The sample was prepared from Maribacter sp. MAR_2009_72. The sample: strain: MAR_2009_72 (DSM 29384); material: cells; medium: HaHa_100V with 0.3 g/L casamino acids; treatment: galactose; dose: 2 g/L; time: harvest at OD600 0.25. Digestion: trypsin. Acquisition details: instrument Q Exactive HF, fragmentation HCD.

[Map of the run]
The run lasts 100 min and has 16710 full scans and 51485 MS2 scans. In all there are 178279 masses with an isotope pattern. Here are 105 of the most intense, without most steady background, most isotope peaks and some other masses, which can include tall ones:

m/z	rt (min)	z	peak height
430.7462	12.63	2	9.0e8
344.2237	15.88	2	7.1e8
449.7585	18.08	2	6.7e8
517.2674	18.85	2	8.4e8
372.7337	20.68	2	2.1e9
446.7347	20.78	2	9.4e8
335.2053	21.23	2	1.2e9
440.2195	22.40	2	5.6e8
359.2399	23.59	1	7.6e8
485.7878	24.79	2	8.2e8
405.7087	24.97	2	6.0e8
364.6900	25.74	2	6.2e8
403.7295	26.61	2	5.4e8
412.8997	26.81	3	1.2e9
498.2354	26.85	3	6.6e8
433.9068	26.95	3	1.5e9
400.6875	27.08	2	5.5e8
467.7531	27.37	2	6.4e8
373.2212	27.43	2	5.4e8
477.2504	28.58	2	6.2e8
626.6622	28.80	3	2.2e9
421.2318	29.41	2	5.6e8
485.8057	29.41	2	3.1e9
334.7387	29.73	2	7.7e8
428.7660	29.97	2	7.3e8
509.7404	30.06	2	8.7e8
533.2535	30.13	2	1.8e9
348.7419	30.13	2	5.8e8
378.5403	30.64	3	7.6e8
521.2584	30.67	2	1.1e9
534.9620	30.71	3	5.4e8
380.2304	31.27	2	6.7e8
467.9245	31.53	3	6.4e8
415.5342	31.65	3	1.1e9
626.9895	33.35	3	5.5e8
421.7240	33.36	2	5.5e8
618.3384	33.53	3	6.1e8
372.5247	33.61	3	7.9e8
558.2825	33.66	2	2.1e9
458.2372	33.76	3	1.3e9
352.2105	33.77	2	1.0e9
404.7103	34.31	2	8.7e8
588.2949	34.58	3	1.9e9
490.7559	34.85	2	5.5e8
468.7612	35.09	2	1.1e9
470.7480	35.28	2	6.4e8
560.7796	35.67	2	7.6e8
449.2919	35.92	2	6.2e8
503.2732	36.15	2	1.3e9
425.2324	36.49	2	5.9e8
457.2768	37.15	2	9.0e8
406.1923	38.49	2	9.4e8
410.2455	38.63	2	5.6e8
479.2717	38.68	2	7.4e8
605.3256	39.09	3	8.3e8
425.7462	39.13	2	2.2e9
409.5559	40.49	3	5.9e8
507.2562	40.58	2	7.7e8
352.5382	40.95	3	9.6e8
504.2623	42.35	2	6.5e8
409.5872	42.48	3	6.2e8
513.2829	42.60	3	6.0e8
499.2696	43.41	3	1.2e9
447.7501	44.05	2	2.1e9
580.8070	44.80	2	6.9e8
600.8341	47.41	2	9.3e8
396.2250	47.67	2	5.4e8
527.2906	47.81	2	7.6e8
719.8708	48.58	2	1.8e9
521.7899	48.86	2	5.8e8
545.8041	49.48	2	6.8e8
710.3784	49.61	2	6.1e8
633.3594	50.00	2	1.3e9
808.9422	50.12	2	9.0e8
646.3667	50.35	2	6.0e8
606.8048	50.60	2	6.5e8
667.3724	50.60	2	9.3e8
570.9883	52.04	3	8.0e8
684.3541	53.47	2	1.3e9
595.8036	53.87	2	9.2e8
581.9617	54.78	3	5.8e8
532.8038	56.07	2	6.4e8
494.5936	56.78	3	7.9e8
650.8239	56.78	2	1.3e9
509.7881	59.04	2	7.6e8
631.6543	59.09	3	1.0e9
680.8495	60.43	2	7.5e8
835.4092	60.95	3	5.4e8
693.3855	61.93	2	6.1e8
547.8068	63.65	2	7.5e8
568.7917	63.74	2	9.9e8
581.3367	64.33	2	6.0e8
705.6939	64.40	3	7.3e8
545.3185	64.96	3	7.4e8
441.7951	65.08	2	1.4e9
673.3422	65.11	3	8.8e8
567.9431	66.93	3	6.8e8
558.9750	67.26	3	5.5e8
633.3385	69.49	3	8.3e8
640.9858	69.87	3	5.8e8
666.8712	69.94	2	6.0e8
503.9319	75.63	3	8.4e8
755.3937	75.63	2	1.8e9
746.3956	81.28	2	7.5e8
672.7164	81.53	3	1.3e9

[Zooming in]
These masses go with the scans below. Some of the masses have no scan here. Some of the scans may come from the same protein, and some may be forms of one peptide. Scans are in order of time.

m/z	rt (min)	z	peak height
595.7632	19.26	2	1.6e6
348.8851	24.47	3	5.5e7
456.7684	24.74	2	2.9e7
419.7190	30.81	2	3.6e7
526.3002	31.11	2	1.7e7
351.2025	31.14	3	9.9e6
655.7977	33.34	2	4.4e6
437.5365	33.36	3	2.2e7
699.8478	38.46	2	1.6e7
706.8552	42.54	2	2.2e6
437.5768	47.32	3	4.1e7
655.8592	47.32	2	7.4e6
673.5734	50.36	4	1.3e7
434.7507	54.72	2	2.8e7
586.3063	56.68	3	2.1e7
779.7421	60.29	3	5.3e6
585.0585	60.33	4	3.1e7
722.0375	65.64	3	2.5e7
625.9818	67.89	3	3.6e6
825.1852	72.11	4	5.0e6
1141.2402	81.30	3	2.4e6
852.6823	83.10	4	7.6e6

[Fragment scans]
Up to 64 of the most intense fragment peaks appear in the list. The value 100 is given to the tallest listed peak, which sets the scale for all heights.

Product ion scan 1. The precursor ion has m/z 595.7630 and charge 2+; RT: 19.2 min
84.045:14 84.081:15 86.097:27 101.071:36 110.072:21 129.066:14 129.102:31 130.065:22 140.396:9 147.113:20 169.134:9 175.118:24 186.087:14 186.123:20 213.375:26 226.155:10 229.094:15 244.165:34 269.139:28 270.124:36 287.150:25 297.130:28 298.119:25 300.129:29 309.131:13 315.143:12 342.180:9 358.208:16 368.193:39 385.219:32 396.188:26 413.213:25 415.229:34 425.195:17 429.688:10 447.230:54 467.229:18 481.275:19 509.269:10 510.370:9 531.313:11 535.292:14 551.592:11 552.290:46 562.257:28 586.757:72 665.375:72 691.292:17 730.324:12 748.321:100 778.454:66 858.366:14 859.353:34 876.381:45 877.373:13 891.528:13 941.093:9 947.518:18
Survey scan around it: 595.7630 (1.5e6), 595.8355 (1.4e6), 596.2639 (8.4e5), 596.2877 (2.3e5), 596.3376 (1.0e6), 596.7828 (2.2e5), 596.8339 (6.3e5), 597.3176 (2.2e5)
Matches:
1. QWQGEDGNTR	0.99
Source protein: Single-stranded DNA-binding protein (SAMN05192540_0848, A0A1H4KB57, Maribacter dokdonensis)
Ion assignments:
84.045 14 immonium E-H2O
84.081 15 n/a
86.097 27 n/a
101.071 36 a1
110.072 21 n/a
129.066 14 n/a
129.102 31 n/a
130.065 22 n/a
140.396 9 n/a
147.113 20 n/a
169.134 9 n/a
175.118 24 y1
186.087 14 n/a
186.123 20 n/a
213.375 26 n/a
226.155 10 n/a
229.094 15 n/a
244.165 34 n/a
269.139 28 n/a
270.124 36 n/a
287.150 25 a2
297.130 28 n/a
298.119 25 b2-NH3
300.129 29 n/a
309.131 13 n/a
315.143 12 b2
342.180 9 n/a
358.208 16 n/a
368.193 39 n/a
385.219 32 n/a
396.188 26 n/a
413.213 25 n/a
415.229 34 n/a
425.195 17 b3-H2O
429.688 10 y8-H2O++
447.230 54 y4
467.229 18 n/a
481.275 19 n/a
509.269 10 n/a
510.370 9 n/a
531.313 11 n/a
535.292 14 n/a
551.592 11 n/a
552.290 46 n/a
562.257 28 y5
586.757 72 parent-H2O++
665.375 72 n/a
691.292 17 n/a
730.324 12 n/a
748.321 100 y7
778.454 66 n/a
858.366 14 y8-H2O
859.353 34 y8-NH3
876.381 45 y8
877.373 13 n/a
891.528 13 n/a
941.093 9 n/a
947.518 18 n/a

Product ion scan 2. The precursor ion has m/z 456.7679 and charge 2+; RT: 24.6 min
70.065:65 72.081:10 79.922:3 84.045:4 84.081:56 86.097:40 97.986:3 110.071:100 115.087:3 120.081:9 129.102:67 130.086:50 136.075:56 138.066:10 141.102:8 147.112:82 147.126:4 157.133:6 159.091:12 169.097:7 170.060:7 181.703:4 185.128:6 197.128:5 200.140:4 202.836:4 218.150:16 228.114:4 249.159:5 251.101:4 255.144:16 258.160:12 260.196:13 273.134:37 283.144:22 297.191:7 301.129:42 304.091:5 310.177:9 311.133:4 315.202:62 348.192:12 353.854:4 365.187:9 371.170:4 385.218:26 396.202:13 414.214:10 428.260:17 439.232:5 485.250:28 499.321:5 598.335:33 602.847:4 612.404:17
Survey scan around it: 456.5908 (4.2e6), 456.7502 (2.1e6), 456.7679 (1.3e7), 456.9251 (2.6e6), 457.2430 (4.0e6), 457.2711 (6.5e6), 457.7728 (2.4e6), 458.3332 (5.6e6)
Matches:
1. HYIALPAK	0.65
2. HYLALPAK	0.30
Leucine and isoleucine cannot be told apart here.
Source protein: a variant or close relative of Polyphosphate:nucleotide phosphotransferase, PPK2 family (SAMN05192545_2299, A0ABY0UM93, Maribacter dokdonensis)
Ion assignments under the best match:
70.065 65 immonium P
72.081 10 n/a
79.922 3 n/a
84.045 4 n/a
84.081 56 immonium K-NH3
86.097 40 immonium L/I
97.986 3 n/a
110.071 100 immonium H
115.087 3 n/a
120.081 9 n/a
129.102 67 y1-H2O
130.086 50 y1-NH3
136.075 56 immonium Y
138.066 10 n/a
141.102 8 int PA-CO
147.112 82 y1
147.126 4 n/a
157.133 6 int IA-CO
159.091 12 n/a
169.097 7 int PA
170.060 7 n/a
181.703 4 n/a
185.128 6 int IA
197.128 5 n/a
200.140 4 y2-H2O
202.836 4 n/a
218.150 16 y2
228.114 4 n/a
249.159 5 n/a
251.101 4 n/a
255.144 16 n/a
258.160 12 n/a
260.196 13 n/a
273.134 37 a2
283.144 22 n/a
297.191 7 y3-H2O
301.129 42 b2
304.091 5 n/a
310.177 9 n/a
311.133 4 n/a
315.202 62 y3
348.192 12 b6++
353.854 4 n/a
365.187 9 n/a
371.170 4 n/a
385.218 26 n/a
396.202 13 b3-H2O
414.214 10 b3
428.260 17 n/a
439.232 5 n/a
485.250 28 b4
499.321 5 y5
598.335 33 b5
602.847 4 n/a
612.404 17 y6

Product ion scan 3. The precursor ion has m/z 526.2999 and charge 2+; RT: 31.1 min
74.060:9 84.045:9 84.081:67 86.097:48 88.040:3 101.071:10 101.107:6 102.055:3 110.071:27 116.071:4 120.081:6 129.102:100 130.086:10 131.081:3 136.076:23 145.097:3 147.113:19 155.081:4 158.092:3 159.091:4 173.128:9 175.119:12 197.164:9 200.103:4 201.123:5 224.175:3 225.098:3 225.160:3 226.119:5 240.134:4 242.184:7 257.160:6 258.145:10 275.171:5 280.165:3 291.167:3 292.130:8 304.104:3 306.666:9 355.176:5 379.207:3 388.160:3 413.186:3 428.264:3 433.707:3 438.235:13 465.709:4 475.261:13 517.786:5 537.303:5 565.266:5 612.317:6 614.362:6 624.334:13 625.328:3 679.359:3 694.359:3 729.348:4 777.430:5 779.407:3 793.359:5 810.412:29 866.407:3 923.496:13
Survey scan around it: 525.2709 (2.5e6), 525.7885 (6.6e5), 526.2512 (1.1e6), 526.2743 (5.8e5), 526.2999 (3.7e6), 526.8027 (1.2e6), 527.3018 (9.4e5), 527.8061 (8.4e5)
Matches:
1. KLWSVYQK	0.99
Source protein: Polyphosphate:nucleotide phosphotransferase, PPK2 family (SAMN05192545_2299, A0ABY0UM93, Maribacter dokdonensis)
Ion assignments:
74.060 9 n/a
84.045 9 immonium Q-NH3
84.081 67 immonium K-NH3
86.097 48 immonium L/I
88.040 3 n/a
101.071 10 immonium Q
101.107 6 a1
102.055 3 n/a
110.071 27 n/a
116.071 4 n/a
120.081 6 n/a
129.102 100 y1-H2O
130.086 10 y1-NH3
131.081 3 n/a
136.076 23 immonium Y
145.097 3 n/a
147.113 19 y1
155.081 4 n/a
158.092 3 n/a
159.091 4 immonium W
173.128 9 n/a
175.119 12 n/a
197.164 9 n/a
200.103 4 n/a
201.123 5 n/a
224.175 3 b2-H2O
225.098 3 n/a
225.160 3 b2-NH3
226.119 5 n/a
240.134 4 n/a
242.184 7 b2
257.160 6 y2-H2O
258.145 10 y2-NH3
275.171 5 y2
280.165 3 n/a
291.167 3 n/a
292.130 8 n/a
304.104 3 n/a
306.666 9 n/a
355.176 5 n/a
379.207 3 n/a
388.160 3 n/a
413.186 3 n/a
428.264 3 b3
433.707 3 n/a
438.235 13 y3
465.709 4 n/a
475.261 13 n/a
517.786 5 parent-NH3++
537.303 5 y4
565.266 5 n/a
612.317 6 n/a
614.362 6 b5
624.334 13 y5
625.328 3 n/a
679.359 3 n/a
694.359 3 n/a
729.348 4 n/a
777.430 5 b6
779.407 3 n/a
793.359 5 n/a
810.412 29 y6
866.407 3 n/a
923.496 13 y7

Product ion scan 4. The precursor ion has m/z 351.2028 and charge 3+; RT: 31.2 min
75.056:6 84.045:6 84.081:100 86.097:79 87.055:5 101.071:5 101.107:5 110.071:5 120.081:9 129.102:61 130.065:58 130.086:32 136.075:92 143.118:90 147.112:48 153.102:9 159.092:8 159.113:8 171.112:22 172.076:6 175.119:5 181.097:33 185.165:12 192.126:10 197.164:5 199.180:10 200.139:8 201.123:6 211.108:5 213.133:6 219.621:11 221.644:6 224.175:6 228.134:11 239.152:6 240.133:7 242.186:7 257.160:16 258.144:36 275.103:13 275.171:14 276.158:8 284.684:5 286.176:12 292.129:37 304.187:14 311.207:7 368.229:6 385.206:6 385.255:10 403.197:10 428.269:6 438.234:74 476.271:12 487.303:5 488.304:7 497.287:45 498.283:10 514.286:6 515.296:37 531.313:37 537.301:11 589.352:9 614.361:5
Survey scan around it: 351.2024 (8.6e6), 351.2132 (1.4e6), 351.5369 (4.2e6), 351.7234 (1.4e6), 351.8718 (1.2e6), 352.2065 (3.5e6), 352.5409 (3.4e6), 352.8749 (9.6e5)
Same neutral mass as scan 3, at another charge and at about the same time. The peaks in common include scan 3's b2, b3, b5, y1, y2, y3 and y4.
Matches:
1. KLWSVYQK	0.99
Source protein: Polyphosphate:nucleotide phosphotransferase, PPK2 family (SAMN05192545_2299, A0ABY0UM93, Maribacter dokdonensis)
Ion assignments:
75.056 6 n/a
84.045 6 immonium Q-NH3
84.081 100 immonium K-NH3
86.097 79 immonium L/I
87.055 5 n/a
101.071 5 immonium Q
101.107 5 a1
110.071 5 n/a
120.081 9 n/a
129.102 61 y1-H2O
130.065 58 n/a
130.086 32 y1-NH3
136.075 92 immonium Y
143.118 90 n/a
147.112 48 y1
153.102 9 n/a
159.092 8 immonium W
159.113 8 n/a
171.112 22 n/a
172.076 6 n/a
175.119 5 n/a
181.097 33 n/a
185.165 12 n/a
192.126 10 n/a
197.164 5 n/a
199.180 10 n/a
200.139 8 n/a
201.123 6 n/a
211.108 5 y3-NH3++
213.133 6 n/a
219.621 11 y3++
221.644 6 n/a
224.175 6 b2-H2O
228.134 11 n/a
239.152 6 n/a
240.133 7 n/a
242.186 7 b2
257.160 16 y2-H2O
258.144 36 y2-NH3
275.103 13 n/a
275.171 14 y2
276.158 8 n/a
284.684 5 n/a
286.176 12 n/a
292.129 37 int YQ
304.187 14 n/a
311.207 7 n/a
368.229 6 n/a
385.206 6 n/a
385.255 10 n/a
403.197 10 n/a
428.269 6 b3
438.234 74 y3
476.271 12 n/a
487.303 5 a4
488.304 7 n/a
497.287 45 b4-H2O
498.283 10 n/a
514.286 6 n/a
515.296 37 b4
531.313 37 n/a
537.301 11 y4
589.352 9 n/a
614.361 5 b5

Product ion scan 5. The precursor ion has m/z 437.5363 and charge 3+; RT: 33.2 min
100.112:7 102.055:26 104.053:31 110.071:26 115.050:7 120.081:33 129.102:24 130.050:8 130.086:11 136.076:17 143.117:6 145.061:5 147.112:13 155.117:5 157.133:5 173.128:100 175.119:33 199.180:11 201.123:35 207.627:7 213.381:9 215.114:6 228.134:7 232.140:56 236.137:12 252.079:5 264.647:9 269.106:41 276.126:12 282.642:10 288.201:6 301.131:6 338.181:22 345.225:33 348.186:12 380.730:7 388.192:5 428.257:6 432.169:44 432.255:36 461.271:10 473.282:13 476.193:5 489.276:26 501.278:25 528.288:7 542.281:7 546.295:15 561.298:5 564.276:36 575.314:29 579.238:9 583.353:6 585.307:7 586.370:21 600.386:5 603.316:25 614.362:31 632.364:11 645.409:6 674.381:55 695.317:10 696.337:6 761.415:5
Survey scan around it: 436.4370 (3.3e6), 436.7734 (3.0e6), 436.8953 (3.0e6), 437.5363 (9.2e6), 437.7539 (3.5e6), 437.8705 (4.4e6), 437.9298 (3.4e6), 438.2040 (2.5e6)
Matches:
1. MHYFEGGGSIGR	0.99
Source protein: Single-stranded DNA-binding protein (SAMN05192540_0848, A0A1H4KB57, Maribacter dokdonensis)
Ion assignments:
100.112 7 n/a
102.055 26 immonium E
104.053 31 immonium M
110.071 26 immonium H
115.050 7 int GG
120.081 33 immonium F
129.102 24 n/a
130.050 8 n/a
130.086 11 n/a
136.076 17 immonium Y
143.117 6 n/a
145.061 5 int GS
147.112 13 n/a
155.117 5 n/a
157.133 5 n/a
173.128 100 int SI-CO
175.119 33 y1
199.180 11 n/a
201.123 35 int SI
207.627 7 y4-H2O++
213.381 9 n/a
215.114 6 y2-NH3
228.134 7 n/a
232.140 56 y2
236.137 12 y5-H2O++
252.079 5 n/a
264.647 9 y6-H2O++
269.106 41 b2
276.126 12 n/a
282.642 10 n/a
288.201 6 n/a
301.131 6 int HY
338.181 22 n/a
345.225 33 y3
348.186 12 n/a
380.730 7 n/a
388.192 5 n/a
428.257 6 n/a
432.169 44 b3
432.255 36 y4
461.271 10 n/a
473.282 13 n/a
476.193 5 n/a
489.276 26 y5
501.278 25 n/a
528.288 7 y6-H2O
542.281 7 n/a
546.295 15 y6
561.298 5 n/a
564.276 36 n/a
575.314 29 n/a
579.238 9 b4
583.353 6 n/a
585.307 7 y7-H2O
586.370 21 n/a
600.386 5 n/a
603.316 25 y7
614.362 31 n/a
632.364 11 n/a
645.409 6 n/a
674.381 55 n/a
695.317 10 n/a
696.337 6 n/a
761.415 5 n/a
Probable co-eluting peptide: RSSGIIMPEYR, 3+, precursor 436.90. Ions: y2 338.181, b4 388.192, b5 501.278, y4 564.276, b6 614.362, y5 695.317

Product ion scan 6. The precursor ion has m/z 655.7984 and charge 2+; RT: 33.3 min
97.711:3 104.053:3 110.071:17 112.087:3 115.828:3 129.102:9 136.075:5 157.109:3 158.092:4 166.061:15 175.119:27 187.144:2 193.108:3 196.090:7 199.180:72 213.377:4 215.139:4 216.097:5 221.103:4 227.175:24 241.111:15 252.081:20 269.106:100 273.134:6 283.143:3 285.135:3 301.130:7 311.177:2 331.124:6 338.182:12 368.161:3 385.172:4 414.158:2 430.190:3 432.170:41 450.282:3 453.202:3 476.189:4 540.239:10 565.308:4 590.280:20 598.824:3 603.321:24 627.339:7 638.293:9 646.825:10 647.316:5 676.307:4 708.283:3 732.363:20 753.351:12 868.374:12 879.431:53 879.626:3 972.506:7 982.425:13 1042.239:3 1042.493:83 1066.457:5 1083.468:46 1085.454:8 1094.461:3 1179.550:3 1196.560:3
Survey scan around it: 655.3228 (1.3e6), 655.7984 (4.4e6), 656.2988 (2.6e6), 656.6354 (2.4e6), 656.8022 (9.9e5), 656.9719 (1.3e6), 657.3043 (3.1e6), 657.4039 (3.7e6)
Same neutral mass as scan 5, at another charge and at about the same time. Recurring here: scan 5's b2, b3, y1 and y7.
Matches:
1. MHYFEGGGSIGR	0.99
Source protein: Single-stranded DNA-binding protein (SAMN05192540_0848, A0A1H4KB57, Maribacter dokdonensis)
Ion assignments:
97.711 3 n/a
104.053 3 immonium M
110.071 17 immonium H
112.087 3 immonium R-NH3
115.828 3 n/a
129.102 9 n/a
136.075 5 immonium Y
157.109 3 y1-H2O
158.092 4 y1-NH3
166.061 15 n/a
175.119 27 y1
187.144 2 n/a
193.108 3 n/a
196.090 7 n/a
199.180 72 n/a
213.377 4 n/a
215.139 4 n/a
216.097 5 n/a
221.103 4 n/a
227.175 24 n/a
241.111 15 a2
252.081 20 n/a
269.106 100 b2
273.134 6 int HY-CO
283.143 3 n/a
285.135 3 n/a
301.130 7 int HY
311.177 2 n/a
331.124 6 n/a
338.182 12 n/a
368.161 3 n/a
385.172 4 n/a
414.158 2 b3-H2O
430.190 3 n/a
432.170 41 b3
450.282 3 n/a
453.202 3 n/a
476.189 4 n/a
540.239 10 b10++
565.308 4 n/a
590.280 20 y11++
598.824 3 n/a
603.321 24 y7
627.339 7 n/a
638.293 9 n/a
646.825 10 n/a
647.316 5 n/a
676.307 4 n/a
708.283 3 b5
732.363 20 y8
753.351 12 n/a
868.374 12 n/a
879.431 53 y9
879.626 3 n/a
972.506 7 n/a
982.425 13 n/a
1042.239 3 n/a
1042.493 83 y10
1066.457 5 n/a
1083.468 46 n/a
1085.454 8 n/a
1094.461 3 n/a
1179.550 3 y11
1196.560 3 n/a

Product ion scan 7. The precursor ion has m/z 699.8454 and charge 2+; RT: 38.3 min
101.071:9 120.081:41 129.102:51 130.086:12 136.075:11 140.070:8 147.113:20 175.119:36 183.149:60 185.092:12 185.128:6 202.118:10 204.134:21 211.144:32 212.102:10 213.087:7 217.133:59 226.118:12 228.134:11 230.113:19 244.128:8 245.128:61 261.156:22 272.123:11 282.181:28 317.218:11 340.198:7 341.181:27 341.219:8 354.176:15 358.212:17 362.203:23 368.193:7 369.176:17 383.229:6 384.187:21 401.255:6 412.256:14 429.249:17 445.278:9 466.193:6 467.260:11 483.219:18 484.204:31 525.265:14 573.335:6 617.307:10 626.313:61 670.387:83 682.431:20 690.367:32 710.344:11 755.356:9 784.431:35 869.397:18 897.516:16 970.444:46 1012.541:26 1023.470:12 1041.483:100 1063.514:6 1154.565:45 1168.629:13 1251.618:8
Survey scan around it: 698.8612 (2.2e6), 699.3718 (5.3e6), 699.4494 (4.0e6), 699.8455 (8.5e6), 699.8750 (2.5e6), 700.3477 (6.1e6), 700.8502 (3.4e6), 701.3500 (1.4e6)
Matches:
1. FPIATNETYTNK	0.50
2. FPLATNETYTNK	0.50
Leucine and isoleucine cannot be told apart here.
Source protein: Single-stranded DNA-binding protein (SAMN05192540_0848, A0A1H4KB57, Maribacter dokdonensis)
Ion assignments under the best match:
101.071 9 n/a
120.081 41 immonium F
129.102 51 y1-H2O
130.086 12 y1-NH3
136.075 11 immonium Y
140.070 8 n/a
147.113 20 y1
175.119 36 n/a
183.149 60 int PI-CO
185.092 12 n/a
185.128 6 int IA
202.118 10 n/a
204.134 21 n/a
211.144 32 int PI
212.102 10 n/a
213.087 7 n/a
217.133 59 a2
226.118 12 n/a
228.134 11 n/a
230.113 19 n/a
244.128 8 y2-NH3
245.128 61 b2
261.156 22 y2
272.123 11 n/a
282.181 28 int PIA
317.218 11 n/a
340.198 7 b3-H2O
341.181 27 n/a
341.219 8 n/a
354.176 15 n/a
358.212 17 b3
362.203 23 y3
368.193 7 n/a
369.176 17 y6-H2O++
383.229 6 int PIAT
384.187 21 n/a
401.255 6 a4
412.256 14 n/a
429.249 17 b4
445.278 9 n/a
466.193 6 n/a
467.260 11 n/a
483.219 18 n/a
484.204 31 n/a
525.265 14 y4
573.335 6 n/a
617.307 10 y11-H2O++
626.313 61 y5
670.387 83 n/a
682.431 20 n/a
690.367 32 n/a
710.344 11 n/a
755.356 9 y6
784.431 35 n/a
869.397 18 y7
897.516 16 n/a
970.444 46 y8
1012.541 26 n/a
1023.470 12 y9-H2O
1041.483 100 y9
1063.514 6 n/a
1154.565 45 y10
1168.629 13 n/a
1251.618 8 y11
Probable co-eluting peptide: QTGVDINPGAQIGK, 2+, precursor 699.37. Ions: y2 204.134, b2 230.113, y3 317.218, y4 445.278, y6 573.335, y7 670.387, y8 784.431, y9 897.516, y10 1012.541, y12 1168.629

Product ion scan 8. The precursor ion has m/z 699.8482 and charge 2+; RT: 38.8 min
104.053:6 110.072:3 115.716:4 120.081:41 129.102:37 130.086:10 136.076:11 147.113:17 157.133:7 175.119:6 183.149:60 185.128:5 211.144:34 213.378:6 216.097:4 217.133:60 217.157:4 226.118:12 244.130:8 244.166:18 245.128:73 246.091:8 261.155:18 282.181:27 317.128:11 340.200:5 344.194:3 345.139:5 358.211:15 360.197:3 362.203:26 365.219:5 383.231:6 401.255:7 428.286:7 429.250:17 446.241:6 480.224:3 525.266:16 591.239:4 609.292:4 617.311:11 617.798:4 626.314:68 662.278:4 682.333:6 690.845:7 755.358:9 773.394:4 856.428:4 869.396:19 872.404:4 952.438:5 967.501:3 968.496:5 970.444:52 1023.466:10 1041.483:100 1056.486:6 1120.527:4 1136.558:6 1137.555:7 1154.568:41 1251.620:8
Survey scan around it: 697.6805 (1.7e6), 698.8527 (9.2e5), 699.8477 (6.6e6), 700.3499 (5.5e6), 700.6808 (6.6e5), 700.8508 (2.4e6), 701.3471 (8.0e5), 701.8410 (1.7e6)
Matches:
1. FPIATNETYTNK	0.50
2. FPLATNETYTNK	0.50
Leucine and isoleucine cannot be told apart here.
Source protein: Single-stranded DNA-binding protein (SAMN05192540_0848, A0A1H4KB57, Maribacter dokdonensis)
Ion assignments under the best match:
104.053 6 n/a
110.072 3 n/a
115.716 4 n/a
120.081 41 immonium F
129.102 37 y1-H2O
130.086 10 y1-NH3
136.076 11 immonium Y
147.113 17 y1
157.133 7 int IA-CO
175.119 6 n/a
183.149 60 int PI-CO
185.128 5 int IA
211.144 34 int PI
213.378 6 n/a
216.097 4 int TN
217.133 60 a2
217.157 4 n/a
226.118 12 n/a
244.130 8 y2-NH3
244.166 18 n/a
245.128 73 b2
246.091 8 n/a
261.155 18 y2
282.181 27 int PIA
317.128 11 n/a
340.200 5 b3-H2O
344.194 3 y3-H2O
345.139 5 int TNE
358.211 15 b3
360.197 3 n/a
362.203 26 y3
365.219 5 n/a
383.231 6 int PIAT
401.255 7 a4
428.286 7 n/a
429.250 17 b4
446.241 6 n/a
480.224 3 n/a
525.266 16 y4
591.239 4 n/a
609.292 4 y5-NH3
617.311 11 y11-H2O++
617.798 4 y11-NH3++
626.314 68 y5
662.278 4 n/a
682.333 6 n/a
690.845 7 parent-H2O++
755.358 9 y6
773.394 4 n/a
856.428 4 n/a
869.396 19 y7
872.404 4 n/a
952.438 5 y8-H2O
967.501 3 n/a
968.496 5 n/a
970.444 52 y8
1023.466 10 y9-H2O
1041.483 100 y9
1056.486 6 n/a
1120.527 4 b10-H2O
1136.558 6 y10-H2O
1137.555 7 y10-H2O isotope
1154.568 41 y10
1251.620 8 y11

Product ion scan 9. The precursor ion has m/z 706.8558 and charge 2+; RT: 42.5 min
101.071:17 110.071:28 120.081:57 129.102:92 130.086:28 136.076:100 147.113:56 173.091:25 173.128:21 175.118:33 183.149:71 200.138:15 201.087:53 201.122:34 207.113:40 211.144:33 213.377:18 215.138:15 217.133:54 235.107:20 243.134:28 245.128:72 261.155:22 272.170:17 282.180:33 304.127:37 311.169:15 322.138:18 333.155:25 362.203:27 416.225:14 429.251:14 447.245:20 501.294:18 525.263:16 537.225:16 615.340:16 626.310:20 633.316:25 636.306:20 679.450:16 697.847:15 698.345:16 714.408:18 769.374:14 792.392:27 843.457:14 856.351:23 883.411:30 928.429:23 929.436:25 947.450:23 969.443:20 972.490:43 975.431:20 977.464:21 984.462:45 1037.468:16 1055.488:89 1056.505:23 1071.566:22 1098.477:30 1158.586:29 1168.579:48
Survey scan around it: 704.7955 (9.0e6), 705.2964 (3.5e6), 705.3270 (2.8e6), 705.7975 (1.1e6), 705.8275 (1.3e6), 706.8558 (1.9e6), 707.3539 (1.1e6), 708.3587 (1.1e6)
Matches:
1. FPIATNE(+14.02)TYTNK	0.80
2. FPLATNE(+14.02)TYTNK	0.05
Leucine and isoleucine cannot be told apart here.
Source protein: Single-stranded DNA-binding protein (SAMN05192540_0848, A0A1H4KB57, Maribacter dokdonensis)
Ion assignments under the best match:
101.071 17 n/a
110.071 28 n/a
120.081 57 immonium F
129.102 92 y1-H2O
130.086 28 y1-NH3
136.076 100 immonium Y
147.113 56 y1
173.091 25 n/a
173.128 21 n/a
175.118 33 n/a
183.149 71 n/a
200.138 15 n/a
201.087 53 n/a
201.122 34 n/a
207.113 40 n/a
211.144 33 n/a
213.377 18 n/a
215.138 15 n/a
217.133 54 a2
235.107 20 n/a
243.134 28 n/a
245.128 72 b2
261.155 22 y2
272.170 17 n/a
282.180 33 int PIA
304.127 37 n/a
311.169 15 n/a
322.138 18 n/a
333.155 25 n/a
362.203 27 y3
416.225 14 n/a
429.251 14 b4
447.245 20 n/a
501.294 18 n/a
525.263 16 y4
537.225 16 n/a
615.340 16 n/a
626.310 20 y5
633.316 25 y11++
636.306 20 n/a
679.450 16 n/a
697.847 15 parent-H2O++
698.345 16 parent-NH3++
714.408 18 n/a
769.374 14 y6
792.392 27 n/a
843.457 14 n/a
856.351 23 n/a
883.411 30 y7
928.429 23 n/a
929.436 25 n/a
947.450 23 n/a
969.443 20 n/a
972.490 43 n/a
975.431 20 n/a
977.464 21 n/a
984.462 45 y8
1037.468 16 n/a
1055.488 89 y9
1056.505 23 n/a
1071.566 22 n/a
1098.477 30 n/a
1158.586 29 n/a
1168.579 48 y10

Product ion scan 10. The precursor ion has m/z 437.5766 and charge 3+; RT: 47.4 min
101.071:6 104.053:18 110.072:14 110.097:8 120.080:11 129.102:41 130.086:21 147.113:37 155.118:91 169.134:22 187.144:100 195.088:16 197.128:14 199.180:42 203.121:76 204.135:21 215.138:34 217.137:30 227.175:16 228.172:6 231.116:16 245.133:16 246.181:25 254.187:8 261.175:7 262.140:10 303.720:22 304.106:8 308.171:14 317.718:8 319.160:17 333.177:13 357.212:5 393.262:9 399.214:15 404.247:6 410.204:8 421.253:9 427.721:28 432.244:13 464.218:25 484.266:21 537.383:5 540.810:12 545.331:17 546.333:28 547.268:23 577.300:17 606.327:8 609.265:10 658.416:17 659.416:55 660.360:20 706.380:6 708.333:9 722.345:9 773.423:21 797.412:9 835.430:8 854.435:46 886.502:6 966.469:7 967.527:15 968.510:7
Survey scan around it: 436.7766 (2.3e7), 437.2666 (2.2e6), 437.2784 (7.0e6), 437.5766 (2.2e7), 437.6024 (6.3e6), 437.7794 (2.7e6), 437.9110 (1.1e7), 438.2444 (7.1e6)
Matches:
1. VMLIGHLGDEVK	0.99
Source protein: Single-stranded DNA-binding protein (SAMN05192540_0848, A0A1H4KB57, Maribacter dokdonensis)
Ion assignments:
101.071 6 n/a
104.053 18 immonium M
110.072 14 immonium H
110.097 8 n/a
120.080 11 n/a
129.102 41 y1-H2O
130.086 21 y1-NH3
147.113 37 y1
155.118 91 n/a
169.134 22 n/a
187.144 100 n/a
195.088 16 n/a
197.128 14 n/a
199.180 42 n/a
203.121 76 a2
204.135 21 n/a
215.138 34 n/a
217.137 30 n/a
227.175 16 n/a
228.172 6 y2-H2O
231.116 16 b2
245.133 16 n/a
246.181 25 y2
254.187 8 n/a
261.175 7 n/a
262.140 10 n/a
303.720 22 n/a
304.106 8 n/a
308.171 14 int IGH
317.718 8 n/a
319.160 17 n/a
333.177 13 n/a
357.212 5 y3-H2O
393.262 9 n/a
399.214 15 y7++
404.247 6 n/a
410.204 8 n/a
421.253 9 int LIGH
427.721 28 y8++
432.244 13 n/a
464.218 25 n/a
484.266 21 y9++
537.383 5 n/a
540.810 12 y10++
545.331 17 n/a
546.333 28 n/a
547.268 23 y5
577.300 17 n/a
606.327 8 y11++
609.265 10 n/a
658.416 17 n/a
659.416 55 n/a
660.360 20 y6
706.380 6 n/a
708.333 9 n/a
722.345 9 n/a
773.423 21 n/a
797.412 9 y7
835.430 8 n/a
854.435 46 y8
886.502 6 n/a
966.469 7 n/a
967.527 15 y9
968.510 7 n/a

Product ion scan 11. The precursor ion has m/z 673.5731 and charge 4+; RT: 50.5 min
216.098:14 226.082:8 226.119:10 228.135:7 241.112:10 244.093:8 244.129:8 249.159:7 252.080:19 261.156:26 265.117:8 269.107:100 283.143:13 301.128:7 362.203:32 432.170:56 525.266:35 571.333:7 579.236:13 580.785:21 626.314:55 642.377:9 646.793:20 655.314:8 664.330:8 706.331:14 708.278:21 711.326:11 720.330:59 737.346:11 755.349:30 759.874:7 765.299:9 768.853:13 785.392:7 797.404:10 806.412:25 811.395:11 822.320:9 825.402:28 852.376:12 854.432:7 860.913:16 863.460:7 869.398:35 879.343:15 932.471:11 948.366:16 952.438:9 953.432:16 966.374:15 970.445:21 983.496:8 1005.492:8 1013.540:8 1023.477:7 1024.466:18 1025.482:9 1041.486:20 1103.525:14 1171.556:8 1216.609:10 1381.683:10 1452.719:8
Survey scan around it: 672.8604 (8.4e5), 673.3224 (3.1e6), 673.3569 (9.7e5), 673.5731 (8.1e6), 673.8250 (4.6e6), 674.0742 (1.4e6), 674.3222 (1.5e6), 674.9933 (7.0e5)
Matches:
1. MHYFEGGGSIGRFPIATNETYTNK isolated at M+1	0.99
Source protein: Single-stranded DNA-binding protein (SAMN05192540_0848, A0A1H4KB57, Maribacter dokdonensis)
Ion assignments:
216.098 14 int TN
226.082 8 int NE-H2O
226.119 10 n/a
228.135 7 n/a
241.112 10 a2
244.093 8 int NE
244.129 8 y2-NH3
249.159 7 n/a
252.080 19 n/a
261.156 26 y2
265.117 8 int TY
269.107 100 b2
283.143 13 n/a
301.128 7 int HY
362.203 32 y3
432.170 56 b3
525.266 35 y4
571.333 7 n/a
579.236 13 b4
580.785 21 n/a
626.314 55 y5
642.377 9 n/a
646.793 20 b12++
655.314 8 n/a
664.330 8 n/a
706.331 14 n/a
708.278 21 b5
711.326 11 b13-H2O++
720.330 59 b13++
737.346 11 y6-H2O
755.349 30 y6
759.874 7 n/a
765.299 9 b6
768.853 13 b14++
785.392 7 n/a
797.404 10 y14-H2O++
806.412 25 y14++
811.395 11 n/a
822.320 9 b7
825.402 28 b15++
852.376 12 y7-NH3
854.432 7 y15-NH3++
860.913 16 b16++
863.460 7 n/a
869.398 35 y7
879.343 15 b8
932.471 11 n/a
948.366 16 b9-H2O
952.438 9 y8-H2O
953.432 16 n/a
966.374 15 b9
970.445 21 y8
983.496 8 y19-NH3++
1005.492 8 n/a
1013.540 8 n/a
1023.477 7 y9-H2O
1024.466 18 y9-NH3
1025.482 9 n/a
1041.486 20 y9
1103.525 14 n/a
1171.556 8 n/a
1216.609 10 n/a
1381.683 10 n/a
1452.719 8 n/a

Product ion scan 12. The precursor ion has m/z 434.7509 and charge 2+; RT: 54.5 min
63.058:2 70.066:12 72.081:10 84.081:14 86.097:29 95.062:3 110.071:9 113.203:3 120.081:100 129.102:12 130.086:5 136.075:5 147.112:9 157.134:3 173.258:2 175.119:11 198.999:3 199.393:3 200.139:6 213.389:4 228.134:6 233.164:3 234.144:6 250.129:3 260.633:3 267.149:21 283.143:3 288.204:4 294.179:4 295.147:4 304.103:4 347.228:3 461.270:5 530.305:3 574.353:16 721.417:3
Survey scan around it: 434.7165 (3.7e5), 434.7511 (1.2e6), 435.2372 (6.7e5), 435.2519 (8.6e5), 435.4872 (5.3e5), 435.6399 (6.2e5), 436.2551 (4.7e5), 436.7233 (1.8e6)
Matches:
1. FFLNLSK	0.99
Source protein: Polyphosphate:nucleotide phosphotransferase, PPK2 family (SAMN05192545_2299, A0ABY0UM93, Maribacter dokdonensis)
Ion assignments:
63.058 2 n/a
70.066 12 n/a
72.081 10 n/a
84.081 14 immonium K-NH3
86.097 29 immonium L/I
95.062 3 n/a
110.071 9 n/a
113.203 3 n/a
120.081 100 immonium F
129.102 12 y1-H2O
130.086 5 y1-NH3
136.075 5 n/a
147.112 9 y1
157.134 3 n/a
173.258 2 n/a
175.119 11 n/a
198.999 3 n/a
199.393 3 n/a
200.139 6 int LN-CO
213.389 4 n/a
228.134 6 int LN
233.164 3 n/a
234.144 6 y2
250.129 3 n/a
260.633 3 n/a
267.149 21 a2
283.143 3 n/a
288.204 4 n/a
294.179 4 n/a
295.147 4 b2
304.103 4 n/a
347.228 3 y3
461.270 5 y4
530.305 3 n/a
574.353 16 y5
721.417 3 y6

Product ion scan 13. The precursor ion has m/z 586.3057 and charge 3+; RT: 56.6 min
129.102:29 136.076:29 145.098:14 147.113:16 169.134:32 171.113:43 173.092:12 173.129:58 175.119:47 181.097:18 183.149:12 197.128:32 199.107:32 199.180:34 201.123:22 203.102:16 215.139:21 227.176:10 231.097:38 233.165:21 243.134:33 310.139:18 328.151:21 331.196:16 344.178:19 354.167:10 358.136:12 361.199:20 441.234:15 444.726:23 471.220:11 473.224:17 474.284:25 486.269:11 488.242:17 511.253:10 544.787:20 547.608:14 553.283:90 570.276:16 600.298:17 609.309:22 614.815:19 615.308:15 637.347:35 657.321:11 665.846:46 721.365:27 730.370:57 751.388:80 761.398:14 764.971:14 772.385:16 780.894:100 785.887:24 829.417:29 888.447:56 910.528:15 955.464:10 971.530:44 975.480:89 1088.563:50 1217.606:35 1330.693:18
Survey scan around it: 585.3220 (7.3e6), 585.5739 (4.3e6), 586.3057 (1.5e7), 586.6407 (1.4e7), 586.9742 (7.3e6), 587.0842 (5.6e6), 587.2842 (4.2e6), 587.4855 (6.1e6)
Matches:
1. VPTELELSHNYLWR	0.99
Source protein: Polyphosphate:nucleotide phosphotransferase, PPK2 family (SAMN05192545_2299, A0ABY0UM93, Maribacter dokdonensis)
Ion assignments:
129.102 29 n/a
136.076 29 immonium Y
145.098 14 n/a
147.113 16 n/a
169.134 32 a2
171.113 43 int PT-CO
173.092 12 n/a
173.129 58 int LS-CO
175.119 47 y1
181.097 18 int PT-H2O
183.149 12 n/a
197.128 32 b2
199.107 32 int PT
199.180 34 n/a
201.123 22 int LS
203.102 16 int TE-CO
215.139 21 int EL-CO
227.176 10 n/a
231.097 38 int TE
233.165 21 n/a
243.134 33 int EL
310.139 18 int PTE-H2O
328.151 21 int PTE
331.196 16 n/a
344.178 19 n/a
354.167 10 n/a
358.136 12 n/a
361.199 20 y2
441.234 15 int PTEL
444.726 23 y6++
471.220 11 n/a
473.224 17 int TELE
474.284 25 y3
486.269 11 n/a
488.242 17 y7++
511.253 10 n/a
544.787 20 y8++
547.608 14 n/a
553.283 90 y13+++
570.276 16 int PTELE
600.298 17 y9-H2O++
609.309 22 y9++
614.815 19 n/a
615.308 15 n/a
637.347 35 y4
657.321 11 n/a
665.846 46 y10++
721.365 27 y11-H2O++
730.370 57 y11++
751.388 80 y5
761.398 14 n/a
764.971 14 n/a
772.385 16 y12-NH3++
780.894 100 y12++
785.887 24 n/a
829.417 29 y13++
888.447 56 y6
910.528 15 n/a
955.464 10 n/a
971.530 44 n/a
975.480 89 y7
1088.563 50 y8
1217.606 35 y9
1330.693 18 y10

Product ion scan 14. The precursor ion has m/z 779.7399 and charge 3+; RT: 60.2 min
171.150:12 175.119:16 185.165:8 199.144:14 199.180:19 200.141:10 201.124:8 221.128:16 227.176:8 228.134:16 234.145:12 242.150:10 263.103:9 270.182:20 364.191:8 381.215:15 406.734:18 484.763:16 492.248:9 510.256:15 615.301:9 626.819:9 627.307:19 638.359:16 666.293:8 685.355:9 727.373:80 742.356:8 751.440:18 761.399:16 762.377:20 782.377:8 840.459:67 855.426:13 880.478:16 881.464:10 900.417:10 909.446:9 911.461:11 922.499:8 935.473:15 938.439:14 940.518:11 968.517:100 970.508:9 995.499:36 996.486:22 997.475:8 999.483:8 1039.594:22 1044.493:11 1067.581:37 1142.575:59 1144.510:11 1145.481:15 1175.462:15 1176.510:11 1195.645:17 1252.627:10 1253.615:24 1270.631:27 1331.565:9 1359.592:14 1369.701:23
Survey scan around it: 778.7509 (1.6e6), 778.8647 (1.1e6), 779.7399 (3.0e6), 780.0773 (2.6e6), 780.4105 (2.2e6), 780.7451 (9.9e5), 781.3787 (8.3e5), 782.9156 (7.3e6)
Matches:
1. IIRDNDLQVQFDELKEFSK	0.99
Ion assignments:
171.150 12 n/a
175.119 16 n/a
185.165 8 n/a
199.144 14 n/a
199.180 19 a2
200.141 10 int QV-CO
201.124 8 n/a
221.128 16 n/a
227.176 8 b2
228.134 16 int QV
234.145 12 y2
242.150 10 int LQ
263.103 9 int FD
270.182 20 n/a
364.191 8 b6++
381.215 15 y3
406.734 18 n/a
484.763 16 b8++
492.248 9 y4-H2O
510.256 15 y4
615.301 9 n/a
626.819 9 y10-H2O++
627.307 19 y10-NH3++
638.359 16 n/a
666.293 8 n/a
685.355 9 y11++
727.373 80 b6
742.356 8 n/a
751.440 18 y6
761.399 16 n/a
762.377 20 n/a
782.377 8 n/a
840.459 67 b7
855.426 13 n/a
880.478 16 y7
881.464 10 n/a
900.417 10 n/a
909.446 9 n/a
911.461 11 y15-H2O++
922.499 8 n/a
935.473 15 n/a
938.439 14 n/a
940.518 11 a8
968.517 100 b8
970.508 9 n/a
995.499 36 y8
996.486 22 n/a
997.475 8 n/a
999.483 8 n/a
1039.594 22 a9
1044.493 11 n/a
1067.581 37 b9
1142.575 59 y9
1144.510 11 n/a
1145.481 15 n/a
1175.462 15 n/a
1176.510 11 n/a
1195.645 17 b10
1252.627 10 y10-H2O
1253.615 24 y10-NH3
1270.631 27 y10
1331.565 9 n/a
1359.592 14 n/a
1369.701 23 y11

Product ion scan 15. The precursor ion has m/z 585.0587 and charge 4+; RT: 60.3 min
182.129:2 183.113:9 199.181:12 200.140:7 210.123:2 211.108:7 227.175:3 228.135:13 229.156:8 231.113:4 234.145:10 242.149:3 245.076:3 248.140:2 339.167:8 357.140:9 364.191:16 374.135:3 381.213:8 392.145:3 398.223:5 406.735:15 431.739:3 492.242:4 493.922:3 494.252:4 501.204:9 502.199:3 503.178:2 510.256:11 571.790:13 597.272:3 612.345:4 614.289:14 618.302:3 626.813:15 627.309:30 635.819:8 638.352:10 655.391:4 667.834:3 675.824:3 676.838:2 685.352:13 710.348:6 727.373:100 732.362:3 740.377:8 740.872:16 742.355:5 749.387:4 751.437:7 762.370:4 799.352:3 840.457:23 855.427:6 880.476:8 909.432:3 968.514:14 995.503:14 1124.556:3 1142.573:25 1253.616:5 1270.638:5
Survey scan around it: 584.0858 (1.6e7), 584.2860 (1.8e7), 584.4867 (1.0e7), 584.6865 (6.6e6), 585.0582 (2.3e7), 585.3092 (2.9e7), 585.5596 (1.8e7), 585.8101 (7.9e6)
The same neutral mass as scan 14, in a different charge state and at about the same time. Recurring here: that scan's y3, y4, y6, y7, y8, y9, y10 and y11++.
Matches:
1. IIRDNDLQVQFDELKEFSK	0.99
Ion assignments:
182.129 2 n/a
183.113 9 n/a
199.181 12 a2
200.140 7 int QV-CO
210.123 2 n/a
211.108 7 n/a
227.175 3 b2
228.135 13 int QV
229.156 8 n/a
231.113 4 n/a
234.145 10 y2
242.149 3 int LQ
245.076 3 int DE
248.140 2 n/a
339.167 8 n/a
357.140 9 n/a
364.191 16 b6++
374.135 3 int FDE-H2O
381.213 8 y3
392.145 3 int FDE
398.223 5 n/a
406.735 15 n/a
431.739 3 y7-H2O++
492.242 4 y4-H2O
493.922 3 n/a
494.252 4 n/a
501.204 9 int RDND
502.199 3 n/a
503.178 2 n/a
510.256 11 y4
571.790 13 y9++
597.272 3 n/a
612.345 4 b5
614.289 14 n/a
618.302 3 n/a
626.813 15 y10-H2O++
627.309 30 y10-NH3++
635.819 8 y10++
638.352 10 y5
655.391 4 n/a
667.834 3 n/a
675.824 3 n/a
676.838 2 y11-NH3++
685.352 13 y11++
710.348 6 b6-NH3
727.373 100 b6
732.362 3 n/a
740.377 8 y12-H2O++
740.872 16 y12-NH3++
742.355 5 n/a
749.387 4 y12++
751.437 7 y6
762.370 4 n/a
799.352 3 n/a
840.457 23 b7
855.427 6 n/a
880.476 8 y7
909.432 3 n/a
968.514 14 b8
995.503 14 y8
1124.556 3 y9-H2O
1142.573 25 y9
1253.616 5 y10-NH3
1270.638 5 y10

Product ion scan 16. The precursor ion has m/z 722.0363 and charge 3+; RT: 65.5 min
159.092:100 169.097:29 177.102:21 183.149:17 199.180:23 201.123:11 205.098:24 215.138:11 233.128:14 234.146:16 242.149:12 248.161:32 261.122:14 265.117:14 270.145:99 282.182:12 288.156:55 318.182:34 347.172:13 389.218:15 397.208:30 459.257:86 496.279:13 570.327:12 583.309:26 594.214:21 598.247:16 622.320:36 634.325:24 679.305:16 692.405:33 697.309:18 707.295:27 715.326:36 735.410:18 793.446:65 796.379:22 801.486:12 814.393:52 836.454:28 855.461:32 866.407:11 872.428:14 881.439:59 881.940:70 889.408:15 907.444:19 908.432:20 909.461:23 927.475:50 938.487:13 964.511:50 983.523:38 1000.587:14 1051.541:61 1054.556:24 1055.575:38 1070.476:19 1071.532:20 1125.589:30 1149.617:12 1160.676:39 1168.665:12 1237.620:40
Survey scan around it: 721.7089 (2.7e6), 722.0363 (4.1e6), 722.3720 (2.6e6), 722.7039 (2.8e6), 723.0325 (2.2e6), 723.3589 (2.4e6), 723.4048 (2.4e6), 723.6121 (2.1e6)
Matches:
1. EGKDADVVLWSGNPLSVYSK	0.99
Ion assignments:
159.092 100 immonium W
169.097 29 n/a
177.102 21 n/a
183.149 17 n/a
199.180 23 n/a
201.123 11 n/a
205.098 24 n/a
215.138 11 n/a
233.128 14 n/a
234.146 16 y2
242.149 12 n/a
248.161 32 n/a
261.122 14 n/a
265.117 14 n/a
270.145 99 n/a
282.182 12 n/a
288.156 55 n/a
318.182 34 n/a
347.172 13 n/a
389.218 15 n/a
397.208 30 y3
459.257 86 n/a
496.279 13 y4
570.327 12 n/a
583.309 26 y5
594.214 21 n/a
598.247 16 b6-H2O
622.320 36 n/a
634.325 24 n/a
679.305 16 n/a
692.405 33 n/a
697.309 18 b7-H2O
707.295 27 n/a
715.326 36 b7
735.410 18 n/a
793.446 65 y7
796.379 22 b8-H2O
801.486 12 n/a
814.393 52 b8
836.454 28 n/a
855.461 32 n/a
866.407 11 n/a
872.428 14 n/a
881.439 59 n/a
881.940 70 n/a
889.408 15 n/a
907.444 19 n/a
908.432 20 n/a
909.461 23 b9-H2O
927.475 50 b9
938.487 13 n/a
964.511 50 y9
983.523 38 n/a
1000.587 14 n/a
1051.541 61 y10
1054.556 24 n/a
1055.575 38 n/a
1070.476 19 n/a
1071.532 20 n/a
1125.589 30 n/a
1149.617 12 n/a
1160.676 39 n/a
1168.665 12 n/a
1237.620 40 y11

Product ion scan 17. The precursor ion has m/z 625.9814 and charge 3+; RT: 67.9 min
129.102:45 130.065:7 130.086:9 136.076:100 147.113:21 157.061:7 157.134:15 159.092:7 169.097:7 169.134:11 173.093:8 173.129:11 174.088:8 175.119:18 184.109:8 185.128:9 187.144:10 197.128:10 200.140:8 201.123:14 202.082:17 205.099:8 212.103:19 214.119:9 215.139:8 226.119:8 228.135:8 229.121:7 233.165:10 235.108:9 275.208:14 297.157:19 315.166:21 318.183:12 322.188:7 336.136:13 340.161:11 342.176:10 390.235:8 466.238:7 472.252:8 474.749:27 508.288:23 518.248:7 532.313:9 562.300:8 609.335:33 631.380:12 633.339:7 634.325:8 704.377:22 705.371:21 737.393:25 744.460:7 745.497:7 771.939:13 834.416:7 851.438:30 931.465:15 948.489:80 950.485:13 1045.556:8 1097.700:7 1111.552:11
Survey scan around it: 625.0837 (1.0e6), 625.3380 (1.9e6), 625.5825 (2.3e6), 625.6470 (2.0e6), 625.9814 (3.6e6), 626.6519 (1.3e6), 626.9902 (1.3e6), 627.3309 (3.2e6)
Matches: not identified

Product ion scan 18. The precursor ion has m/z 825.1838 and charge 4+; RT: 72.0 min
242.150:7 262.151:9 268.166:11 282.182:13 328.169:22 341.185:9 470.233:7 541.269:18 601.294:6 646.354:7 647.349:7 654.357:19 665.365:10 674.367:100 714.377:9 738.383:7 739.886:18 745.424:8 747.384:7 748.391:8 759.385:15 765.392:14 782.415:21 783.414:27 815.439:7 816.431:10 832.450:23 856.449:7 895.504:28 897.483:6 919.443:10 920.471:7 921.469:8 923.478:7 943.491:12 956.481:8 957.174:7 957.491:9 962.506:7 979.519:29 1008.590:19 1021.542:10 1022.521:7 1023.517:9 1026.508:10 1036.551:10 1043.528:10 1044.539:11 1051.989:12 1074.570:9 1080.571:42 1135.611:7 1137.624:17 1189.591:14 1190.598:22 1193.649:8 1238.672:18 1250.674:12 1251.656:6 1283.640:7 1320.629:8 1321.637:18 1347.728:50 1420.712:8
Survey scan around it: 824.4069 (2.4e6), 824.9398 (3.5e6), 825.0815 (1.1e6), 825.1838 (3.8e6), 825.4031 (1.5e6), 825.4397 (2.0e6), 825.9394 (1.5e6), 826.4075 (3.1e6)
Matches:
1. AFPIAANQTISHPYTVAFQTELLQLAEGHK isolated at M+2	0.80
Ion assignments:
242.150 7 n/a
262.151 9 n/a
268.166 11 n/a
282.182 13 int PIA
328.169 22 n/a
341.185 9 n/a
470.233 7 y4
541.269 18 y5
601.294 6 n/a
646.354 7 n/a
647.349 7 n/a
654.357 19 y6
665.365 10 n/a
674.367 100 n/a
714.377 9 n/a
738.383 7 n/a
739.886 18 n/a
745.424 8 n/a
747.384 7 b14-H2O++
748.391 8 y13-H2O++
759.385 15 n/a
765.392 14 y7-NH3
782.415 21 y7
783.414 27 y7 isotope
815.439 7 n/a
816.431 10 n/a
832.450 23 n/a
856.449 7 b16++
895.504 28 y8
897.483 6 n/a
919.443 10 n/a
920.471 7 n/a
921.469 8 n/a
923.478 7 n/a
943.491 12 n/a
956.481 8 y26+++
957.174 7 n/a
957.491 9 n/a
962.506 7 n/a
979.519 29 n/a
1008.590 19 y9
1021.542 10 n/a
1022.521 7 n/a
1023.517 9 n/a
1026.508 10 n/a
1036.551 10 n/a
1043.528 10 n/a
1044.539 11 n/a
1051.989 12 n/a
1074.570 9 n/a
1080.571 42 n/a
1135.611 7 n/a
1137.624 17 y10
1189.591 14 n/a
1190.598 22 n/a
1193.649 8 n/a
1238.672 18 y11
1250.674 12 n/a
1251.656 6 b12
1283.640 7 n/a
1320.629 8 n/a
1321.637 18 n/a
1347.728 50 n/a
1420.712 8 n/a

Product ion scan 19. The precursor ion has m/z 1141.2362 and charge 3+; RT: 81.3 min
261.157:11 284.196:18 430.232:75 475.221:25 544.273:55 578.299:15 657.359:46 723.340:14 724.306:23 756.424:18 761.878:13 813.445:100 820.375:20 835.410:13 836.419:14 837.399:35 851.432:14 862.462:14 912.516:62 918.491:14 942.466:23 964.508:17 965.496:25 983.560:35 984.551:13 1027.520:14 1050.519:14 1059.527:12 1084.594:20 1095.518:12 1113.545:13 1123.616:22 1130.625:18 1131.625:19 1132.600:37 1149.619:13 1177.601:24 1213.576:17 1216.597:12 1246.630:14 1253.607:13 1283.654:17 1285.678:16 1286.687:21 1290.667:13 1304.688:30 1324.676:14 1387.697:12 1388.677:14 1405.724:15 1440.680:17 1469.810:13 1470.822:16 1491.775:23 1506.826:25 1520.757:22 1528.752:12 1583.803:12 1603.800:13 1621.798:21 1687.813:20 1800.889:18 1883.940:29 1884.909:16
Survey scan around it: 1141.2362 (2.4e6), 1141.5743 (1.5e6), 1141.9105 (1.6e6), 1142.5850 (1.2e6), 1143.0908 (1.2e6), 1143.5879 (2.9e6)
Matches:
1. LWM(+15.99)NYLKPYVDTFITDTYGTAVGVINPDAK	0.98
Ion assignments:
261.157 11 n/a
284.196 18 n/a
430.232 75 y4
475.221 25 int PYVD
544.273 55 y5
578.299 15 n/a
657.359 46 y6
723.340 14 int PYVDTF
724.306 23 b5
756.424 18 y7
761.878 13 b12-H2O++
813.445 100 y8
820.375 20 b6-NH3
835.410 13 b13-H2O++
836.419 14 n/a
837.399 35 b6
851.432 14 n/a
862.462 14 n/a
912.516 62 y9
918.491 14 n/a
942.466 23 b15-H2O++
964.508 17 n/a
965.496 25 b7
983.560 35 y10
984.551 13 n/a
1027.520 14 n/a
1050.519 14 b17-H2O++
1059.527 12 b17++
1084.594 20 y11
1095.518 12 n/a
1113.545 13 n/a
1123.616 22 y12-H2O
1130.625 18 n/a
1131.625 19 n/a
1132.600 37 n/a
1149.619 13 n/a
1177.601 24 n/a
1213.576 17 n/a
1216.597 12 n/a
1246.630 14 n/a
1253.607 13 n/a
1283.654 17 n/a
1285.678 16 n/a
1286.687 21 y13-H2O
1290.667 13 n/a
1304.688 30 y13
1324.676 14 b10
1387.697 12 y14-H2O
1388.677 14 n/a
1405.724 15 y14
1440.680 17 n/a
1469.810 13 n/a
1470.822 16 n/a
1491.775 23 n/a
1506.826 25 n/a
1520.757 22 y15
1528.752 12 n/a
1583.803 12 n/a
1603.800 13 y16-H2O
1621.798 21 y16
1687.813 20 b13
1800.889 18 b14
1883.940 29 b15-H2O
1884.909 16 b15-NH3

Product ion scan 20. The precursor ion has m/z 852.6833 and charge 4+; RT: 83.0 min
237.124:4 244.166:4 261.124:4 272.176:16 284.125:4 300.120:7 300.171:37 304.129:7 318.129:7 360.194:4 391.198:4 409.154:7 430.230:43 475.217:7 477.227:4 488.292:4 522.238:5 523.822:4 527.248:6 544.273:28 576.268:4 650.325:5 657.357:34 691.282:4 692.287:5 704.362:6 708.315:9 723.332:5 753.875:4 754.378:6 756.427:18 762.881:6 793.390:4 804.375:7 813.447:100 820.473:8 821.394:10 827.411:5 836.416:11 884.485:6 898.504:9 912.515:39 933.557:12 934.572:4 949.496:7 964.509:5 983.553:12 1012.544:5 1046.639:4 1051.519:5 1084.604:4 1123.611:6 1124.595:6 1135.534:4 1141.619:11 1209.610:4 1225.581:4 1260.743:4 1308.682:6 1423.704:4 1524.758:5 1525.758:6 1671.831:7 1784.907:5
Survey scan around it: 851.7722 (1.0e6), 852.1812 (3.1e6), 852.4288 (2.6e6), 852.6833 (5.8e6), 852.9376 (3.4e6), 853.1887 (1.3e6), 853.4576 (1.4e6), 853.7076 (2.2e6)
Matches:
1. LWMNYLKPYVDTFITDTYGTAVGVINPDAK isolated at M+2	0.98
Ion assignments:
237.124 4 n/a
244.166 4 n/a
261.124 4 int PY
272.176 16 a2
284.125 4 int PDA
300.120 7 n/a
300.171 37 b2
304.129 7 n/a
318.129 7 int WM
360.194 4 int PYV
391.198 4 int NYL
409.154 7 int MNY
430.230 43 y4
475.217 7 int PYVD
477.227 4 n/a
488.292 4 n/a
522.238 5 int MNYL
523.822 4 n/a
527.248 6 b4-H2O
544.273 28 y5
576.268 4 int PYVDT
650.325 5 n/a
657.357 34 y6
691.282 4 n/a
692.287 5 n/a
704.362 6 n/a
708.315 9 b5
723.332 5 int PYVDTF
753.875 4 b12-H2O++
754.378 6 b12-H2O++ isotope
756.427 18 y7
762.881 6 b12++
793.390 4 n/a
804.375 7 b6-NH3
813.447 100 y8
820.473 8 n/a
821.394 10 b6
827.411 5 b13-H2O++
836.416 11 b13++
884.485 6 n/a
898.504 9 n/a
912.515 39 y9
933.557 12 n/a
934.572 4 n/a
949.496 7 b7
964.509 5 n/a
983.553 12 y10
1012.544 5 n/a
1046.639 4 n/a
1051.519 5 b17++
1084.604 4 y11
1123.611 6 y12-H2O
1124.595 6 y12-NH3
1135.534 4 n/a
1141.619 11 y12
1209.610 4 b9
1225.581 4 n/a
1260.743 4 n/a
1308.682 6 b10
1423.704 4 b11
1524.758 5 b12
1525.758 6 b12 isotope
1671.831 7 b13
1784.907 5 b14

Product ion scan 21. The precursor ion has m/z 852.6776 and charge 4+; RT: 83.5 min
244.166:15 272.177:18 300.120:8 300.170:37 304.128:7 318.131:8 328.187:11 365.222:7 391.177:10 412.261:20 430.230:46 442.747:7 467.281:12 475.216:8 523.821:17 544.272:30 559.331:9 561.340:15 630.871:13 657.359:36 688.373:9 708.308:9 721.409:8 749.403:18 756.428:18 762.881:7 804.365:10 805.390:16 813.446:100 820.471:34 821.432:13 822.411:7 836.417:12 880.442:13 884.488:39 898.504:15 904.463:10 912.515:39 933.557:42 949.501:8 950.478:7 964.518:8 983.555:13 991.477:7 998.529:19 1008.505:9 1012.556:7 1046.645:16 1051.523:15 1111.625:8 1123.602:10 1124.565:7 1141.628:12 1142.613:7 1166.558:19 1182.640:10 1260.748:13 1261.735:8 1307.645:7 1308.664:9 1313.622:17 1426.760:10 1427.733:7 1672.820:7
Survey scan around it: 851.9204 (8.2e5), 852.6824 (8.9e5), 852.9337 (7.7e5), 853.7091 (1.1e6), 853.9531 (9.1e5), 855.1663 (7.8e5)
Matches:
1. LWMNYLKPYVDTFITDTYGTAVGVINPDAK isolated at M+2	0.95
Ion assignments:
244.166 15 n/a
272.177 18 a2
300.120 8 int TDT-H2O
300.170 37 b2
304.128 7 n/a
318.131 8 int TDT
328.187 11 n/a
365.222 7 n/a
391.177 10 n/a
412.261 20 n/a
430.230 46 y4
442.747 7 n/a
467.281 12 n/a
475.216 8 int PYVD
523.821 17 n/a
544.272 30 y5
559.331 9 n/a
561.340 15 n/a
630.871 13 n/a
657.359 36 y6
688.373 9 n/a
708.308 9 b5
721.409 8 n/a
749.403 18 n/a
756.428 18 y7
762.881 7 b12++
804.365 10 b6-NH3
805.390 16 n/a
813.446 100 y8
820.471 34 n/a
821.432 13 n/a
822.411 7 n/a
836.417 12 b13++
880.442 13 n/a
884.488 39 n/a
898.504 15 n/a
904.463 10 n/a
912.515 39 y9
933.557 42 n/a
949.501 8 b7
950.478 7 n/a
964.518 8 n/a
983.555 13 y10
991.477 7 n/a
998.529 19 n/a
1008.505 9 n/a
1012.556 7 n/a
1046.645 16 n/a
1051.523 15 b17++
1111.625 8 n/a
1123.602 10 y12-H2O
1124.565 7 n/a
1141.628 12 y12
1142.613 7 n/a
1166.558 19 n/a
1182.640 10 n/a
1260.748 13 n/a
1261.735 8 n/a
1307.645 7 n/a
1308.664 9 b10
1313.622 17 n/a
1426.760 10 n/a
1427.733 7 n/a
1672.820 7 n/a

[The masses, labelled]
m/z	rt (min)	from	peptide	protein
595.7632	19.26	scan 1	QWQGEDGNTR	Single-stranded DNA-binding protein (A0A1H4KB57)
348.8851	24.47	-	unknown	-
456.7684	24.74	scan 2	HYIALPAK (I or L uncertain)	a variant or close relative of Polyphosphate:nucleotide phosphotransferase, PPK2 family (A0ABY0UM93)
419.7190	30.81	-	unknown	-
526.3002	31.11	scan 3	KLWSVYQK	Polyphosphate:nucleotide phosphotransferase, PPK2 family (A0ABY0UM93)
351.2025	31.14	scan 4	KLWSVYQK	Polyphosphate:nucleotide phosphotransferase, PPK2 family (A0ABY0UM93)
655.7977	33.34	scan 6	MHYFEGGGSIGR	Single-stranded DNA-binding protein (A0A1H4KB57)
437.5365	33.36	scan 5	MHYFEGGGSIGR	Single-stranded DNA-binding protein (A0A1H4KB57)
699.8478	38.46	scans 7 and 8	FPIATNETYTNK (I or L uncertain)	Single-stranded DNA-binding protein (A0A1H4KB57)
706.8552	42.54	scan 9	FPIATNE(+14.02)TYTNK (I or L uncertain)	Single-stranded DNA-binding protein (A0A1H4KB57)
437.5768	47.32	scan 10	VMLIGHLGDEVK	Single-stranded DNA-binding protein (A0A1H4KB57)
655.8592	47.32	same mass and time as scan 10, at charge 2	VMLIGHLGDEVK	Single-stranded DNA-binding protein (A0A1H4KB57)
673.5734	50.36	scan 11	MHYFEGGGSIGRFPIATNETYTNK isolated at M+1	Single-stranded DNA-binding protein (A0A1H4KB57)
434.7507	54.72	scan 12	FFLNLSK	Polyphosphate:nucleotide phosphotransferase, PPK2 family (A0ABY0UM93)
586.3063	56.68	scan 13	VPTELELSHNYLWR	Polyphosphate:nucleotide phosphotransferase, PPK2 family (A0ABY0UM93)
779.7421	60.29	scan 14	IIRDNDLQVQFDELKEFSK	-
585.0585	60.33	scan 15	IIRDNDLQVQFDELKEFSK	-
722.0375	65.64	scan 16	EGKDADVVLWSGNPLSVYSK	-
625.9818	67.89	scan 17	unknown	-
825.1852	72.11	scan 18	AFPIAANQTISHPYTVAFQTELLQLAEGHK isolated at M+2 (uncertain)	-
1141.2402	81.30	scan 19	LWM(+15.99)NYLKPYVDTFITDTYGTAVGVINPDAK	-
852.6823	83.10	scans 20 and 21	LWMNYLKPYVDTFITDTYGTAVGVINPDAK isolated at M+2	-

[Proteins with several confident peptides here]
- Scans 1, 5, 6, 7, 8, 9, 10 and 11: 5 peptides of Single-stranded DNA-binding protein (SAMN05192540_0848, A0A1H4KB57, Maribacter dokdonensis). These scans cover residues 8-43 and 87-96 of its 154 residues.
- Scans 2, 3, 4, 12 and 13: 4 peptides of Polyphosphate:nucleotide phosphotransferase, PPK2 family (SAMN05192545_2299, A0ABY0UM93, Maribacter dokdonensis) or of its close relatives.